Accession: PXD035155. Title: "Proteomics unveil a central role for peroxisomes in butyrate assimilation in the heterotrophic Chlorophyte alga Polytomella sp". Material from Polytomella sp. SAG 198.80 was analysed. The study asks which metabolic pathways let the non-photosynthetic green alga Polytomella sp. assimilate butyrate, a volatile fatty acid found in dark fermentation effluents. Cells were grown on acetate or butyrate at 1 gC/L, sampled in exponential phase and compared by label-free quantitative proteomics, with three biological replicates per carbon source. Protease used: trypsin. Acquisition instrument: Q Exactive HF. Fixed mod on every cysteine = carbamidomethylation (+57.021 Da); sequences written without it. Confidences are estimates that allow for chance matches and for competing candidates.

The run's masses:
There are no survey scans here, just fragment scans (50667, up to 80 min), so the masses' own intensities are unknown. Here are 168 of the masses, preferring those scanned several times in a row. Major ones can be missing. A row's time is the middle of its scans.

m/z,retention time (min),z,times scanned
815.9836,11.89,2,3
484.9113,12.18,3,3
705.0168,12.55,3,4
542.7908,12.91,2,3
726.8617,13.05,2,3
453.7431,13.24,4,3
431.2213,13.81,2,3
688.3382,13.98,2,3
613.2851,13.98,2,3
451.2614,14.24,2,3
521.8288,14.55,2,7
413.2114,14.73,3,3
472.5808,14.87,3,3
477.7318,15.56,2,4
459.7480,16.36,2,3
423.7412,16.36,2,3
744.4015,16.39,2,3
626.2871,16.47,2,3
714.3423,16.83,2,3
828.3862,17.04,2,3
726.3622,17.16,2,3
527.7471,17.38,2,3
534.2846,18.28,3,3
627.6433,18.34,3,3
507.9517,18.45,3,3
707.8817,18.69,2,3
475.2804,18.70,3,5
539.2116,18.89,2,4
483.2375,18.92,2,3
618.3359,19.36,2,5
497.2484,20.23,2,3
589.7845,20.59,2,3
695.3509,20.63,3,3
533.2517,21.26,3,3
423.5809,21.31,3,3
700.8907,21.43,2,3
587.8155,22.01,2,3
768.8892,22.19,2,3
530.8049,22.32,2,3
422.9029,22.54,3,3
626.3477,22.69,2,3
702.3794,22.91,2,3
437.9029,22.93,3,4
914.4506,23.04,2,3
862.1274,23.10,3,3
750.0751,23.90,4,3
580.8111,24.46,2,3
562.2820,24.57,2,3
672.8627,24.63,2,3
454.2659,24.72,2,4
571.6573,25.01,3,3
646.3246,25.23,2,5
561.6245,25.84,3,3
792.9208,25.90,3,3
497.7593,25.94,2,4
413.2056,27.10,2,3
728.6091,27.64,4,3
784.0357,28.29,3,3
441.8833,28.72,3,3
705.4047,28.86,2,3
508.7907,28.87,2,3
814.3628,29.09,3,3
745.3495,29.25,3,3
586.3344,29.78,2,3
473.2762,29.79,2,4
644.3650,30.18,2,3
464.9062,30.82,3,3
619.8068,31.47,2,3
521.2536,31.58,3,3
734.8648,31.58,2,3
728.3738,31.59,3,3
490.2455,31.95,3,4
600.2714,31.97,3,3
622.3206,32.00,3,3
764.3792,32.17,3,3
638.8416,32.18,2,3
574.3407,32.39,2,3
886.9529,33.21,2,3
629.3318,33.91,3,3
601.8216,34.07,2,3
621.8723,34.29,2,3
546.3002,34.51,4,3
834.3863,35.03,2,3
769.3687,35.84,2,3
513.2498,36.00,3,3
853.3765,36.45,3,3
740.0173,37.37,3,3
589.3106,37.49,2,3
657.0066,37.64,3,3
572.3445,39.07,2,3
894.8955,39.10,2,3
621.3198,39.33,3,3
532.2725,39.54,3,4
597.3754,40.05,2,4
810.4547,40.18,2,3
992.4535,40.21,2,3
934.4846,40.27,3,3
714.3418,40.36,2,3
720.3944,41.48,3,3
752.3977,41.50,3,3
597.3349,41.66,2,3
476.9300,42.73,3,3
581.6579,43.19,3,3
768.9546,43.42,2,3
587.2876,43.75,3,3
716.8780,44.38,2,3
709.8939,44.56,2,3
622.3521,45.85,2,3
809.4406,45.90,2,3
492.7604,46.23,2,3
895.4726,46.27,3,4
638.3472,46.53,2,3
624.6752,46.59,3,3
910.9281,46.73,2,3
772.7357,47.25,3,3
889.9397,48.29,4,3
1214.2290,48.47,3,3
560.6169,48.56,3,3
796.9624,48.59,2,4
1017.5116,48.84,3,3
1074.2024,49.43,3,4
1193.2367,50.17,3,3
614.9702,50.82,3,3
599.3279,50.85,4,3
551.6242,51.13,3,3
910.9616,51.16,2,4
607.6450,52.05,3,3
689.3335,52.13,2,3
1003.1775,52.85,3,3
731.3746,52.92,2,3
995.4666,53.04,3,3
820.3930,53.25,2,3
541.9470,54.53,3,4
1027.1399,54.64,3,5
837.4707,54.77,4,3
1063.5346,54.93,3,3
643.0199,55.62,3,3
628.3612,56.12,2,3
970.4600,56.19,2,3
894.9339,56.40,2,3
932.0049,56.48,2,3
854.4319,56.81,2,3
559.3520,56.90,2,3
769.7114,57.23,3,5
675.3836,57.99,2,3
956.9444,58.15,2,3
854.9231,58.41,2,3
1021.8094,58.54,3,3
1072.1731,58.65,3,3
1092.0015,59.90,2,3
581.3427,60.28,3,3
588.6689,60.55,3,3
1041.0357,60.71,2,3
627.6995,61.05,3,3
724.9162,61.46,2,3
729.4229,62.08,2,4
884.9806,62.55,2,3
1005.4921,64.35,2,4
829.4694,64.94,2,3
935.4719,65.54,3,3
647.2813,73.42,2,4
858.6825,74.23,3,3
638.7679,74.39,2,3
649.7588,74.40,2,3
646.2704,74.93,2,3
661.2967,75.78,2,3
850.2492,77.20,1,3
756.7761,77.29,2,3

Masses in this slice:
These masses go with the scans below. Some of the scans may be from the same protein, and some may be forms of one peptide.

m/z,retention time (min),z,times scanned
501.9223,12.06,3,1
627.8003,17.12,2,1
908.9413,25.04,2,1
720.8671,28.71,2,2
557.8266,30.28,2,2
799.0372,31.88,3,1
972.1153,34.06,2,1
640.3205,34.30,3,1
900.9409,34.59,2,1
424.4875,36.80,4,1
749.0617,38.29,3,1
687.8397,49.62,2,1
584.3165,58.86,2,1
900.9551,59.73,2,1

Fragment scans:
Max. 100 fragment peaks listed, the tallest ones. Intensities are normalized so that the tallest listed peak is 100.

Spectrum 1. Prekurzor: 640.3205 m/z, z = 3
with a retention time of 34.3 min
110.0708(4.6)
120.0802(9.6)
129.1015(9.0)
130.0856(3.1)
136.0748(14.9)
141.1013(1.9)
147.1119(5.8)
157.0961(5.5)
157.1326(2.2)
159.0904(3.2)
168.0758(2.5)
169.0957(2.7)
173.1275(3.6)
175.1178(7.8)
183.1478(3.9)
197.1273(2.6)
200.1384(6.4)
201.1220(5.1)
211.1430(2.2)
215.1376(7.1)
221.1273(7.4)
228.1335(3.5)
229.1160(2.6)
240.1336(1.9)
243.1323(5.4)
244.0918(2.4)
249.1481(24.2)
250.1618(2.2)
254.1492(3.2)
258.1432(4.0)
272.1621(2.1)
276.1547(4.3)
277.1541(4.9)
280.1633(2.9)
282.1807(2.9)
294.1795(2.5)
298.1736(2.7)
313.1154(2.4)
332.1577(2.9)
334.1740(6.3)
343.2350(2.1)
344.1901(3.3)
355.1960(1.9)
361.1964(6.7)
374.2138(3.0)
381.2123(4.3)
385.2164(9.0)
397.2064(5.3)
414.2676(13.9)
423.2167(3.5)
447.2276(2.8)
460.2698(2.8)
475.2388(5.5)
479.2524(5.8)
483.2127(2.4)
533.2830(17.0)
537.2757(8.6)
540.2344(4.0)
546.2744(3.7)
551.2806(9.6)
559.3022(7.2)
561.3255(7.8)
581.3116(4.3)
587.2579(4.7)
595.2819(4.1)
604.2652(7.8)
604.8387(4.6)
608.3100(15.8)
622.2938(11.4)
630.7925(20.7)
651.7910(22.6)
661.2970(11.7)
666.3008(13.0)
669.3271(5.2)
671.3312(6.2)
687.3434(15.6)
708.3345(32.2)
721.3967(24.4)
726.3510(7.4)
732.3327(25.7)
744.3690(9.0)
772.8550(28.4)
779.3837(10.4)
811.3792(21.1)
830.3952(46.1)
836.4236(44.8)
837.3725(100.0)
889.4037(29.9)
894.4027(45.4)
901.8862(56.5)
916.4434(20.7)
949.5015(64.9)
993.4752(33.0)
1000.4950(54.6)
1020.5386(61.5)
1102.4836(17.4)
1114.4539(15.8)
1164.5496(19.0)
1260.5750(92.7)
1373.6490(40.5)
Explained peaks: {"y1": 147.1119, "y2": 276.1547, "y3": 423.2167, "y4": 551.2806, "y5": 666.3008, "y6": 779.3837, "y7": 916.4434, "y11": 1260.5750, "y11++": 630.7925, "y12": 1373.6490, "y12++": 687.3434, "y14++": 811.3792, "b3": 298.1736, "y1-H2O": 129.1015, "y1-NH3": 130.0856, "y2-H2O": 258.1432, "y11-NH3++": 622.2938, "b3-H2O": 280.1633, "b4-H2O": 381.2123, "a2": 157.0961, "imm H": 110.0708, "imm F": 120.0802}
Best match: SPITFIGTGEHIDQFEK, probability 0.99
From: Signal recognition particle 54 kDa protein (PPAR00522_LOCUS17479, A0A7S0YKY9, Polytomella parva)

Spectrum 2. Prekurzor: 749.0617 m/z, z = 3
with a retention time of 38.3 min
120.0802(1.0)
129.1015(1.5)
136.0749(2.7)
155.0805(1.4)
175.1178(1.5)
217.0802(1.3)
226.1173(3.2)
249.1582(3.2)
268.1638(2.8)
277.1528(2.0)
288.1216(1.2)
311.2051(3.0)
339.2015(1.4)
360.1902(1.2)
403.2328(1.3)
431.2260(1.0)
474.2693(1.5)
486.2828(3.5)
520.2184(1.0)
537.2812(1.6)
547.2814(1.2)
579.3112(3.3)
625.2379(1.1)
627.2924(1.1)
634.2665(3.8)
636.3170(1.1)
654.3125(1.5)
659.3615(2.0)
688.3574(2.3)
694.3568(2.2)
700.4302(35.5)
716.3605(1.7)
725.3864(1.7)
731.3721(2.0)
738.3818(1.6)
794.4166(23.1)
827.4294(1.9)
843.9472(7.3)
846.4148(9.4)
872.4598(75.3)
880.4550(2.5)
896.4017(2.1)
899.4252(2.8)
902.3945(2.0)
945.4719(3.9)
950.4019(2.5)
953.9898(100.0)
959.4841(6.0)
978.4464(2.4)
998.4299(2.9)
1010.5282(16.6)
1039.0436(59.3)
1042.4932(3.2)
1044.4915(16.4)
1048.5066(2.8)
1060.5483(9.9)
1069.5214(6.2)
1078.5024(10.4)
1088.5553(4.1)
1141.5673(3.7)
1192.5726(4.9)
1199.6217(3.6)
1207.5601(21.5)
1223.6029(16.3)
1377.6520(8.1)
Explained peaks: {"y1": 175.1178, "y6": 700.4302, "y8++": 486.2828, "y10++": 579.3112, "y12++": 694.3568, "y14++": 794.4166, "y15++": 843.9472, "y16++": 872.4598, "y17++": 953.9898, "y18++": 1010.5282, "y19++": 1039.0436, "y20+++": 725.3864, "b3": 226.1173, "b4": 339.2015, "b11": 1088.5553, "y17-NH3++": 945.4719, "a4": 311.2051, "internal PG": 155.0805, "internal LY-CO": 249.1582, "internal PGL": 268.1638, "internal LY": 277.1528, "internal PGLY": 431.2260, "imm Y": 136.0749}
Best match: APGLYGVSLTEADRDPTLLTR, probability 0.99
From: RNA helicase (PPAR00522_LOCUS1280, A0A7S0UNA4, Polytomella parva)

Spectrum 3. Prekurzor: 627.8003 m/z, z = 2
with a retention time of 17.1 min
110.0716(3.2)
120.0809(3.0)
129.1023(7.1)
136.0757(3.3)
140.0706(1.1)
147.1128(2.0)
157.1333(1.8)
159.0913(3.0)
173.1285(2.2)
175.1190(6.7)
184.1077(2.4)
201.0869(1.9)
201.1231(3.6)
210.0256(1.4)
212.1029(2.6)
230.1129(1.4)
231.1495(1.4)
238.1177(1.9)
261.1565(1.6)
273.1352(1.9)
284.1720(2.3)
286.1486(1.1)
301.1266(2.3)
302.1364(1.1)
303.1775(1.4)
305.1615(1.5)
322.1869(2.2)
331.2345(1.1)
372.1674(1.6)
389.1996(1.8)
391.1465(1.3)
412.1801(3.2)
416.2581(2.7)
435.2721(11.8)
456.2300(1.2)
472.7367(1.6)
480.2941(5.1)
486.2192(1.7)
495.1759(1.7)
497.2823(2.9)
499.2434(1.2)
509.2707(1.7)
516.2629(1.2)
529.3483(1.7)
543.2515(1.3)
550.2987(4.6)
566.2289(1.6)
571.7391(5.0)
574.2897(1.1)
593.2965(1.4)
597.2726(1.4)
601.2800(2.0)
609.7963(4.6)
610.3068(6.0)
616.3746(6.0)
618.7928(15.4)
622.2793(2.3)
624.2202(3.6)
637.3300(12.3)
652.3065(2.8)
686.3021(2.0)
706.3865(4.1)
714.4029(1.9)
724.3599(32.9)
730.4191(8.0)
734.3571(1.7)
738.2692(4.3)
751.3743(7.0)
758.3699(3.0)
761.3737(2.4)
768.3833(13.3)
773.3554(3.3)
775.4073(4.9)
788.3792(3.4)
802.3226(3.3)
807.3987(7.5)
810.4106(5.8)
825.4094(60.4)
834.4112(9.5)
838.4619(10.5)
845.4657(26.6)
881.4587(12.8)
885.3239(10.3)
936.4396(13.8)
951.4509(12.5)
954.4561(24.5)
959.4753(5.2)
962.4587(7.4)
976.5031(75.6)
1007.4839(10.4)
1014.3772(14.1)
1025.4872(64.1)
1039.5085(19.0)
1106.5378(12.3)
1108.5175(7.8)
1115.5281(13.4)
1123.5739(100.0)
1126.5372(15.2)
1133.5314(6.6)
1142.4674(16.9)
Explained peaks: {"y1": 175.1190, "y2": 322.1869, "y3": 435.2721, "y4": 550.2987, "y5": 637.3300, "y6": 724.3599, "y7": 825.4094, "y8": 954.4561, "y9": 1025.4872, "y10": 1126.5372, "b2": 230.1129, "y2-NH3": 305.1615, "y7-H2O": 807.3987, "y8-H2O": 936.4396, "y9-H2O": 1007.4839, "y10-H2O": 1108.5175, "b2-H2O": 212.1029, "b4-H2O": 412.1801, "b8-H2O": 802.3226, "prec-H2O++": 618.7928, "internal TAE": 302.1364, "internal TSSD": 391.1465, "imm F": 120.0809}
Best match: QTAETSSDIFR, probability 0.99
From: BP28 C-terminal domain-containing protein (PPAR00522_LOCUS15486, A0A7S0VEI4, Polytomella parva)

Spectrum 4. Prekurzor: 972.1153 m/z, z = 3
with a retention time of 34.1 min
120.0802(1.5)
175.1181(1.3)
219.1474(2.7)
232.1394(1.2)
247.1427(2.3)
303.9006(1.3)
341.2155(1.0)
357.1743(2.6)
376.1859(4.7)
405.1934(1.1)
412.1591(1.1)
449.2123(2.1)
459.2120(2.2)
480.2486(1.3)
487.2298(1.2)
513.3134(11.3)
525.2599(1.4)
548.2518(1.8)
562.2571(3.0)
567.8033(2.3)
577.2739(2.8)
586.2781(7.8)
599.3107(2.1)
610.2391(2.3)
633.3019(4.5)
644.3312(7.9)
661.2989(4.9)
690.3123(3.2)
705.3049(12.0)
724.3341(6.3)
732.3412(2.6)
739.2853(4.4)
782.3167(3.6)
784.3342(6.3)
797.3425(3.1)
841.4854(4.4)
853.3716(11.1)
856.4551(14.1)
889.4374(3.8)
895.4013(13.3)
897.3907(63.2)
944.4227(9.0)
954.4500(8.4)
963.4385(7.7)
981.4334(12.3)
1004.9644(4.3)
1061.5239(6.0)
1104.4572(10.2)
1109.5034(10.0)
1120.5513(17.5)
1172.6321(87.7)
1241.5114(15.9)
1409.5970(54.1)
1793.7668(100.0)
Explained peaks: {"y1": 175.1181, "y2": 232.1394, "y6": 644.3312, "y9": 944.4227, "y10": 1104.4572, "y11": 1241.5114, "y13": 1409.5970, "y13++": 705.3049, "y15++": 784.3342, "y17": 1793.7668, "y17++": 897.3907, "b2": 247.1427, "b3": 376.1859, "b4": 562.2571, "b5": 633.3019, "b10": 1120.5513, "b19-H2O++": 1004.9644, "a2": 219.1474, "imm F": 120.0802}
Best match: FVEWASSVTIPESAPAHCGNEPSVEGR as its M+1 isotope, probability 0.90
From: BP28 C-terminal domain-containing protein (PPAR00522_LOCUS15486, A0A7S0VEI4, Polytomella parva)

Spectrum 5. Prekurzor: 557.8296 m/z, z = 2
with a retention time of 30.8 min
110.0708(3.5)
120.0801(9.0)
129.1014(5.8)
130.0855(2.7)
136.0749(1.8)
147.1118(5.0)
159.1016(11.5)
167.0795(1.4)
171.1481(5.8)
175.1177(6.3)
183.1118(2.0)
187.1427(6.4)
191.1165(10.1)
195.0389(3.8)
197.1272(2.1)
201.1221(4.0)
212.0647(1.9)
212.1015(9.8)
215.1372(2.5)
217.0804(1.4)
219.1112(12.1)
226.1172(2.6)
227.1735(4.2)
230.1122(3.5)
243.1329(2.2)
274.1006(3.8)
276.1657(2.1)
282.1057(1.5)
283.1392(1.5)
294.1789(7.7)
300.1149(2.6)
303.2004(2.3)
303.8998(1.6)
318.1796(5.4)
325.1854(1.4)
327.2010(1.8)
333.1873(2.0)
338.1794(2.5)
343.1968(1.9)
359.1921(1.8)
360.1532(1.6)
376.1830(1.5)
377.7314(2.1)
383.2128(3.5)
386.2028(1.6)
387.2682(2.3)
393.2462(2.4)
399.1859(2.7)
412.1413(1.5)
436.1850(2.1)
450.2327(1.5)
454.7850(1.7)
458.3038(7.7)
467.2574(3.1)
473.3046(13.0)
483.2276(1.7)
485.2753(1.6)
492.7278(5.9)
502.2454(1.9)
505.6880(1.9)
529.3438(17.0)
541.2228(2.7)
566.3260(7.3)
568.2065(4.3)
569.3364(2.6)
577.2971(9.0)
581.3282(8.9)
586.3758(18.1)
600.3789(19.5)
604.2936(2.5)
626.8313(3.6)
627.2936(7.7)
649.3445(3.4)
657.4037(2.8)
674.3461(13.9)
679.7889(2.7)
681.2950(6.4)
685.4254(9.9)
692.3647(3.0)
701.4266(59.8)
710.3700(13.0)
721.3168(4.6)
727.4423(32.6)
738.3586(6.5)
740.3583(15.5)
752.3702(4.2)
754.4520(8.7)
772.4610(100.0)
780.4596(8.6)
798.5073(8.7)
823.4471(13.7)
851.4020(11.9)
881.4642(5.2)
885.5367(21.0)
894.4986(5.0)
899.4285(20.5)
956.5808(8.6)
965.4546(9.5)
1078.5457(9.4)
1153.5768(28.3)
Explained peaks: {"y1": 175.1177, "y3": 387.2682, "y4": 458.3038, "y5": 529.3438, "y6": 600.3789, "y7": 701.4266, "y8": 772.4610, "y9": 885.5367, "y10": 956.5808, "b3": 230.1122, "b4": 343.1968, "y8-H2O": 754.4520, "y8-H2O++": 377.7314, "b3-H2O": 212.1015, "b4-H2O": 325.1854}
Best match: ASALATAAAVIR, probability 0.99
From: BP28 C-terminal domain-containing protein (PPAR00522_LOCUS15486, A0A7S0VEI4, Polytomella parva)

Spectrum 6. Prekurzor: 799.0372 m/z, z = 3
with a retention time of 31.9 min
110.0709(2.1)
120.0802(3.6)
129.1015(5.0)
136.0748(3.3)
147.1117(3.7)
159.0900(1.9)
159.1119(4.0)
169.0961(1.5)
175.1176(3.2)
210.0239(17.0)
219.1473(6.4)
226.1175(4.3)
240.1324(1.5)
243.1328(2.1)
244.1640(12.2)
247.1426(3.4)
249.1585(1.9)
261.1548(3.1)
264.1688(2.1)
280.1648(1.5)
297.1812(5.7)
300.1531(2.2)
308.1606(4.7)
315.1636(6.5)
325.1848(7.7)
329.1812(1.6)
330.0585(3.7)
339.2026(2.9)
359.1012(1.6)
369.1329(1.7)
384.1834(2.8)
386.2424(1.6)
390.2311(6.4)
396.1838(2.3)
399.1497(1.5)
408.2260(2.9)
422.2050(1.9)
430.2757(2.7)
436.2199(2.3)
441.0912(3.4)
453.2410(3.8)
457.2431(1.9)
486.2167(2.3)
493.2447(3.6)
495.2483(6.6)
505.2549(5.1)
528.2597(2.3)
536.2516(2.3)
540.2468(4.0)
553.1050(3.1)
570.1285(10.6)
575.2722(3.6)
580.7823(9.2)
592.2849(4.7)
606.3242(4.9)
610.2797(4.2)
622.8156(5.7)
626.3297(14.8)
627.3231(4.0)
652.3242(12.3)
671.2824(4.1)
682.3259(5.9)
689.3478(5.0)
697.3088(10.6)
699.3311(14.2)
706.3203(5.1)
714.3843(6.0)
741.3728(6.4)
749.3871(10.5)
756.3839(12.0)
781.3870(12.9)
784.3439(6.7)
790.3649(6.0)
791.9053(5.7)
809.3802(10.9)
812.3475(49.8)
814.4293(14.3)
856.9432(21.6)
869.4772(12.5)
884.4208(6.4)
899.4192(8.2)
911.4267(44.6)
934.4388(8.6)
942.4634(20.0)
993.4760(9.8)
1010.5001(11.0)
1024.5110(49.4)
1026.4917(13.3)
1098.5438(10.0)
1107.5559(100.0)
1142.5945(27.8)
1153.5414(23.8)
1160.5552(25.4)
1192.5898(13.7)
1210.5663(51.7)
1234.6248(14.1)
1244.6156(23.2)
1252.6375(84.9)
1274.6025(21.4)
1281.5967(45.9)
Explained peaks: -
Best match: no confident match

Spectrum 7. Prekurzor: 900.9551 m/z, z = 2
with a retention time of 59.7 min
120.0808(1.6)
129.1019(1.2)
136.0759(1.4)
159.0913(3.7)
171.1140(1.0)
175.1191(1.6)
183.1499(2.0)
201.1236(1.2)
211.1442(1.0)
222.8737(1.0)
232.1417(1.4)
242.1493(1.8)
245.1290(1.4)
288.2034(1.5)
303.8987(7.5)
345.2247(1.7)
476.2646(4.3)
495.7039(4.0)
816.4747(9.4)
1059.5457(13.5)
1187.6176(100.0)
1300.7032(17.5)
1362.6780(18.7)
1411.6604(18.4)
Explained peaks: {"y1": 175.1191, "y2": 232.1417, "y3": 345.2247, "y4": 476.2646, "y7": 816.4747, "y11": 1187.6176, "y12": 1300.7032, "internal LG": 171.1140, "internal LQ": 242.1493, "imm W": 159.0913}
Best match: GAWGELGAQDVLQMLGR, probability 0.99
From: RNA helicase (PPAR00522_LOCUS1280, A0A7S0UNA4, Polytomella parva)

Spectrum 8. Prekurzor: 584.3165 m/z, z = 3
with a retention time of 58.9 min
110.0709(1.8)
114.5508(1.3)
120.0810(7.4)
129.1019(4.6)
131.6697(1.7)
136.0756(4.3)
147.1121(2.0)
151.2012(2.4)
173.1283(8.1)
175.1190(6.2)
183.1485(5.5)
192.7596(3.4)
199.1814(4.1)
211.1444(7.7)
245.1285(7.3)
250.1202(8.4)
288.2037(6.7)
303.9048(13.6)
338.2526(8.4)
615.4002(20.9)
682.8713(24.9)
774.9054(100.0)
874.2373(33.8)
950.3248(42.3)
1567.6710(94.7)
Explained peaks: -
Best match: no confident match

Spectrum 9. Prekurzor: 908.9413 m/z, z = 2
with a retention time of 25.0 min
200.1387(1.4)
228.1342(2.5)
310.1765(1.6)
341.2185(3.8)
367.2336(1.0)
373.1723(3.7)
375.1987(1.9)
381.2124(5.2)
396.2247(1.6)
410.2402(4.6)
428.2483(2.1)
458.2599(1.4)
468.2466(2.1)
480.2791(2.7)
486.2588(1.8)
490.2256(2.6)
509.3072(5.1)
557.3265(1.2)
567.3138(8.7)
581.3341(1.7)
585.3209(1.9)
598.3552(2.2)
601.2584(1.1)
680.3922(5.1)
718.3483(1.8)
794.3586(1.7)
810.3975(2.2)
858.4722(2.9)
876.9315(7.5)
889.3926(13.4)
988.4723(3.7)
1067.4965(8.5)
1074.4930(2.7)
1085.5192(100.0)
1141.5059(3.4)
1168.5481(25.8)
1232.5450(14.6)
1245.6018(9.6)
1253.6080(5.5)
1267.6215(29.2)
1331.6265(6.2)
Explained peaks: {"y3": 375.1987, "y4": 490.2256, "y6": 718.3483, "y8": 889.3926, "y9": 988.4723, "y10": 1085.5192, "y11": 1232.5450, "y12": 1331.6265, "b4": 373.1723, "b5": 486.2588, "b6": 585.3209, "y10-H2O": 1067.4965, "y12-CH4SO": 1267.6215, "b5-H2O": 468.2466, "b6-H2O": 567.3138, "a5": 458.2599, "a6": 557.3265, "internal NL-CO": 200.1387, "internal NL": 228.1342}
Best match: ATAEIVM[+15.9949]PVGNLDDEAR, probability 0.99
From: Fatty acid desaturase domain-containing protein (PPAR00522_LOCUS2161, A0A7S0YAH9, Polytomella parva)

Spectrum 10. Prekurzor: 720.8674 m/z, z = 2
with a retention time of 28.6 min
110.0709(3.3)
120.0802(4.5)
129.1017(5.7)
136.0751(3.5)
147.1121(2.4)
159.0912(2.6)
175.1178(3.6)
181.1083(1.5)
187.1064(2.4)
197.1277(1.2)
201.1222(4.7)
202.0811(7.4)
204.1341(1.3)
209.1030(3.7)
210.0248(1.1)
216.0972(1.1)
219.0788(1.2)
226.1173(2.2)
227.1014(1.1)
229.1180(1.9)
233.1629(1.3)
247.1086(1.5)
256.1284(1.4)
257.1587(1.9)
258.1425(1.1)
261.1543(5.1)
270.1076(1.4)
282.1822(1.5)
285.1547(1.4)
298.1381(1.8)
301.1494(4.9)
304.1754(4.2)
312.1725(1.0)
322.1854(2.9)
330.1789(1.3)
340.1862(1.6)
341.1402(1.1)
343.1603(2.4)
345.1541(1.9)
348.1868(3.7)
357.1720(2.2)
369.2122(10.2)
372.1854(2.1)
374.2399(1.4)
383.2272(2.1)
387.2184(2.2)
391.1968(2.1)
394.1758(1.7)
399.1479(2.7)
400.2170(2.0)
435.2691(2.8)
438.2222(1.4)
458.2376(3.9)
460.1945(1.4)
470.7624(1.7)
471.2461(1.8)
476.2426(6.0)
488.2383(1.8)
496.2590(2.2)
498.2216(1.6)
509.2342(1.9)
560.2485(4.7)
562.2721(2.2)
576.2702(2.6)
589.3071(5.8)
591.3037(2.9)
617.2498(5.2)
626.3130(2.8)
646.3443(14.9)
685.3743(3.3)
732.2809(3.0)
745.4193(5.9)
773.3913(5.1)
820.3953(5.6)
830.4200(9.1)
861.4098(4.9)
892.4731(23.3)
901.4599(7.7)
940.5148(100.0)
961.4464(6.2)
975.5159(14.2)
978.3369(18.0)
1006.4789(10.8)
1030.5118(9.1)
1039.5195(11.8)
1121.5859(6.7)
Explained peaks: {"y1": 147.1121, "y2": 204.1341, "y4": 348.1868, "y5": 476.2426, "y7": 646.3443, "y8": 745.4193, "y9": 892.4731, "y10": 1039.5195, "b2": 202.0811, "b3": 301.1494, "b4": 400.2170, "y1-H2O": 129.1017, "y2-NH3": 187.1064, "y4-H2O": 330.1789, "y5-H2O": 458.2376, "y10-CH4SO": 975.5159, "internal VM[+15.9949]F": 394.1758, "imm F": 120.0802}
Best match: SNVVM[+15.9949]FVGLQGSGK as its M+2 isotope, probability 0.98
From: Signal recognition particle 54 kDa protein (PPAR00522_LOCUS17479, A0A7S0YKY9, Polytomella parva)

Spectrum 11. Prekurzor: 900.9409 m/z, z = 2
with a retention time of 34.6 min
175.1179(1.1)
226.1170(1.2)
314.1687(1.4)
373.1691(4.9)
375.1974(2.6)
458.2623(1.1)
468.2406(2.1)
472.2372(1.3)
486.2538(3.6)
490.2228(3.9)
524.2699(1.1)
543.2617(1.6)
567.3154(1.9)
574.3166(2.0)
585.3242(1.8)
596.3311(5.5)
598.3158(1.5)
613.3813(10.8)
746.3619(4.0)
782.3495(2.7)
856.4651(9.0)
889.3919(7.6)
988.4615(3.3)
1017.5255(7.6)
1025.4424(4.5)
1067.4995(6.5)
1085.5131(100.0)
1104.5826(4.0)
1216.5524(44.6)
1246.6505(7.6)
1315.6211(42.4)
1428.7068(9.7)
Against scan 9, this peptide measures about 16.00 Da lighter. Shared peaks include scan 9's b4, b5, b6, y3, y4, y8, y9 and y10. Moved by the same mass: that scan's y11 to 1216.5524, y12 to 1315.6211.
Explained peaks: {"y1": 175.1179, "y3": 375.1974, "y4": 490.2228, "y8": 889.3919, "y9": 988.4615, "y10": 1085.5131, "y10++": 543.2617, "y11": 1216.5524, "y12": 1315.6211, "y13": 1428.7068, "b4": 373.1691, "b5": 486.2538, "b6": 585.3242, "y10-H2O": 1067.4995, "b3-H2O": 226.1170, "b5-H2O": 468.2406, "b6-H2O": 567.3154, "internal AEI": 314.1687}
Best match: ATAEIVMPVGNLDDEAR, probability 0.99
From: Fatty acid desaturase domain-containing protein (PPAR00522_LOCUS2161, A0A7S0YAH9, Polytomella parva)

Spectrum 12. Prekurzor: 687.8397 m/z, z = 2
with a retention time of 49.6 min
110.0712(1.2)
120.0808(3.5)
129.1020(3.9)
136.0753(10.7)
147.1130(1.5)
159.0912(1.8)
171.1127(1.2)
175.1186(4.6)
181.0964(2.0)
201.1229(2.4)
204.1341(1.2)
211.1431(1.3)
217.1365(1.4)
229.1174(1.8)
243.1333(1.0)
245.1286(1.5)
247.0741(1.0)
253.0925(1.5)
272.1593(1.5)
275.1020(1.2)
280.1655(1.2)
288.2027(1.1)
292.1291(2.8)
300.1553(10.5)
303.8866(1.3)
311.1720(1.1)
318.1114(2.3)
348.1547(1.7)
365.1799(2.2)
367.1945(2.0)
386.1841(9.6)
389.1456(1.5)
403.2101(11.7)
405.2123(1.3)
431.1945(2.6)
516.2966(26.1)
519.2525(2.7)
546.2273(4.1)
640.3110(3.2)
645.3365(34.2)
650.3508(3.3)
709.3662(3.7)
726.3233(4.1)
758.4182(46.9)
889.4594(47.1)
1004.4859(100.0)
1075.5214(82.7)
Explained peaks: {"y1": 175.1186, "y3": 403.2101, "y4": 516.2966, "y5": 645.3365, "y6": 758.4182, "y7": 889.4594, "y8": 1004.4859, "y9": 1075.5214, "b3": 300.1553, "y3-NH3": 386.1841, "a3": 272.1593, "internal DI-CO": 201.1229, "internal LP": 211.1431, "internal MI-CO": 217.1365, "internal DI": 229.1174, "internal IE": 243.1333, "internal MI": 245.1286, "internal DM": 247.0741, "internal ADM": 318.1114, "internal IADM": 431.1945}
Best match: ADIADMIELPMR, probability 0.99
From: BP28 C-terminal domain-containing protein (PPAR00522_LOCUS15486, A0A7S0VEI4, Polytomella parva)

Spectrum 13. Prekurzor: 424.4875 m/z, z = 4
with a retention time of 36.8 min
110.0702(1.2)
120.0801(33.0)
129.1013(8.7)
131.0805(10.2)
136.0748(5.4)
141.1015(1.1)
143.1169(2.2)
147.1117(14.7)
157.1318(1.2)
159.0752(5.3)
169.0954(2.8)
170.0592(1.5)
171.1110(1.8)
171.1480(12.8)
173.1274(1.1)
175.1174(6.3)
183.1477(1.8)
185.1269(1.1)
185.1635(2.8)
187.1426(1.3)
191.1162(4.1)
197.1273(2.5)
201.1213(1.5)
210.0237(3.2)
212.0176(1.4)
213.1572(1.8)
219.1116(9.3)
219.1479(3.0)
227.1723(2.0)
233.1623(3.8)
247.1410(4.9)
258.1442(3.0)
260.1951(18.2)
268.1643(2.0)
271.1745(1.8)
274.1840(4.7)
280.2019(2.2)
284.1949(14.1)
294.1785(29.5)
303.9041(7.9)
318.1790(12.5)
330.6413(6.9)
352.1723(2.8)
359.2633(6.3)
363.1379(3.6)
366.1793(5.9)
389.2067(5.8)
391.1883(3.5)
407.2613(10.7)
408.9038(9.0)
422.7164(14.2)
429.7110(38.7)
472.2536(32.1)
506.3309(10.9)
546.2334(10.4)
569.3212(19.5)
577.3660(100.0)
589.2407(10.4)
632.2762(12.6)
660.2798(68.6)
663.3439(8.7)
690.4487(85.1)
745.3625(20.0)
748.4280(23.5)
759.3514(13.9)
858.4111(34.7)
Explained peaks: {"y1": 147.1117, "y2": 260.1951, "y3": 359.2633, "y4": 506.3309, "y5": 577.3660, "b8": 858.4111, "b8++": 429.7110, "y1-H2O": 129.1013, "a2": 171.1480, "internal AFV": 318.1790, "internal FAF": 366.1793, "imm H": 110.0702, "imm F": 120.0801}
Best match: VVAAHHENIFAFVLK, probability 0.90
From: BP28 C-terminal domain-containing protein (PPAR00522_LOCUS15486, A0A7S0VEI4, Polytomella parva)

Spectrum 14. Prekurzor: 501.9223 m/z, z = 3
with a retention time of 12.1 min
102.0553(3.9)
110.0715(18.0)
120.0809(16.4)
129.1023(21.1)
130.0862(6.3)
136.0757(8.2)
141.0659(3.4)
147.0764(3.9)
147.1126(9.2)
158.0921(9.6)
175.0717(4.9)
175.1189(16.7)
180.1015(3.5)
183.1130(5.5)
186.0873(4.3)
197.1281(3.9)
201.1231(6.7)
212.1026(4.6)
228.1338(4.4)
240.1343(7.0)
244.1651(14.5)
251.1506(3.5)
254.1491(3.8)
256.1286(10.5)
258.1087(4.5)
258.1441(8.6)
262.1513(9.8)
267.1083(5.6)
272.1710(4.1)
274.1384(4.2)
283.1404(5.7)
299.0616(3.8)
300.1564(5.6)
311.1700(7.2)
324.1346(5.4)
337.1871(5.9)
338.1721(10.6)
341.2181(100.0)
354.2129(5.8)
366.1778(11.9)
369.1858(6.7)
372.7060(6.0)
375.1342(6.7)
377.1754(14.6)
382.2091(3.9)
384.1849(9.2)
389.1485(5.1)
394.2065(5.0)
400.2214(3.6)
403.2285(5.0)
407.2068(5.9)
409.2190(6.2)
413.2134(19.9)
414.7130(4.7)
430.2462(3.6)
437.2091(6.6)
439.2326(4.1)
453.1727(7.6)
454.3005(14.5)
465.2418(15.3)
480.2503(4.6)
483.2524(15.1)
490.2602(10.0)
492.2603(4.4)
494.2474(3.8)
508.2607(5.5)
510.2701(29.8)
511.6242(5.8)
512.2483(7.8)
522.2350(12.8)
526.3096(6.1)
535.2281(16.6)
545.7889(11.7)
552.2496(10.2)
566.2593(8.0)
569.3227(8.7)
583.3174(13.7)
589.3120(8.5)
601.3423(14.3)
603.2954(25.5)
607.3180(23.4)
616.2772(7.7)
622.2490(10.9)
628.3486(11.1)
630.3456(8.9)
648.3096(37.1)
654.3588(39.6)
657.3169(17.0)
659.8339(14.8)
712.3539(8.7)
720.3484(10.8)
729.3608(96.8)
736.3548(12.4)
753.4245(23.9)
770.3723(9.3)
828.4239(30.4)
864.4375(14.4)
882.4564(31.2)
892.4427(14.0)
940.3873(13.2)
Explained peaks: {"y1": 147.1126, "y3": 413.2134, "y5": 583.3174, "y6": 654.3588, "y7": 753.4245, "y8": 882.4564, "y9++": 510.2701, "y10++": 545.7889, "y11++": 603.2954, "y12++": 659.8339, "b2": 186.0873, "y1-H2O": 129.1023, "y1-NH3": 130.0862, "y2-H2O": 258.1441, "a2": 158.0921, "internal VAG": 228.1338, "internal ALD": 300.1564, "internal VAGL": 341.2181, "internal HEV": 366.1778, "internal DAHE": 453.1727, "imm E": 102.0553, "imm H": 110.0715}
Best match: NALDAHEVAGLHEK, probability 0.99
From: Uncharacterized protein (PPAR00522_LOCUS14240, A0A7S0V7S8, Polytomella parva)

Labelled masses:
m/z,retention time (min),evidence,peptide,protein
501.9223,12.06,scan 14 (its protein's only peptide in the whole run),NALDAHEVAGLHEK,Uncharacterized protein (A0A7S0V7S8) (rests on one peptide)
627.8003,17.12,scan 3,QTAETSSDIFR,BP28 C-terminal domain-containing protein (A0A7S0VEI4)
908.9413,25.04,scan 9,ATAEIVM[+15.9949]PVGNLDDEAR,Fatty acid desaturase domain-containing protein (A0A7S0YAH9)
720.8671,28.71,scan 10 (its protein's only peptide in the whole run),SNVVM[+15.9949]FVGLQGSGK as its M+2 isotope,Signal recognition particle 54 kDa protein (A0A7S0YKY9) (rests on one peptide)
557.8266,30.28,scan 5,ASALATAAAVIR,BP28 C-terminal domain-containing protein (A0A7S0VEI4)
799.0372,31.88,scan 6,unlabelled,-
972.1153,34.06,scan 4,FVEWASSVTIPESAPAHCGNEPSVEGR as its M+1 isotope,BP28 C-terminal domain-containing protein (A0A7S0VEI4)
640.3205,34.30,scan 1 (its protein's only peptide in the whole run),SPITFIGTGEHIDQFEK,Signal recognition particle 54 kDa protein (A0A7S0YKY9) (rests on one peptide)
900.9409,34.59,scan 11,ATAEIVMPVGNLDDEAR,Fatty acid desaturase domain-containing protein (A0A7S0YAH9)
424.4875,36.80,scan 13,VVAAHHENIFAFVLK,BP28 C-terminal domain-containing protein (A0A7S0VEI4)
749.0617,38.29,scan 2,APGLYGVSLTEADRDPTLLTR,RNA helicase (A0A7S0UNA4)
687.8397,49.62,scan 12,ADIADMIELPMR,BP28 C-terminal domain-containing protein (A0A7S0VEI4)
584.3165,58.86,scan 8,unlabelled,-
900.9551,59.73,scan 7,GAWGELGAQDVLQMLGR,RNA helicase (A0A7S0UNA4)

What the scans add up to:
- Scans 1 and 10: 2 peptides of Signal recognition particle 54 kDa protein (PPAR00522_LOCUS17479, A0A7S0YKY9, Polytomella parva). These scans cover residues 103-116 and 270-286 of its 495 residues.
- Scans 2 and 7: 2 peptides of RNA helicase (PPAR00522_LOCUS1280, A0A7S0UNA4, Polytomella parva). These scans cover residues 499-515 and 592-612 of its 905 residues.
- Scans 3, 4, 5, 12 and 13: 5 peptides of BP28 C-terminal domain-containing protein (PPAR00522_LOCUS15486, A0A7S0VEI4, Polytomella parva). These scans cover residues 150-161, 169-179, 284-295, 505-519 and 609-635 of its 682 residues.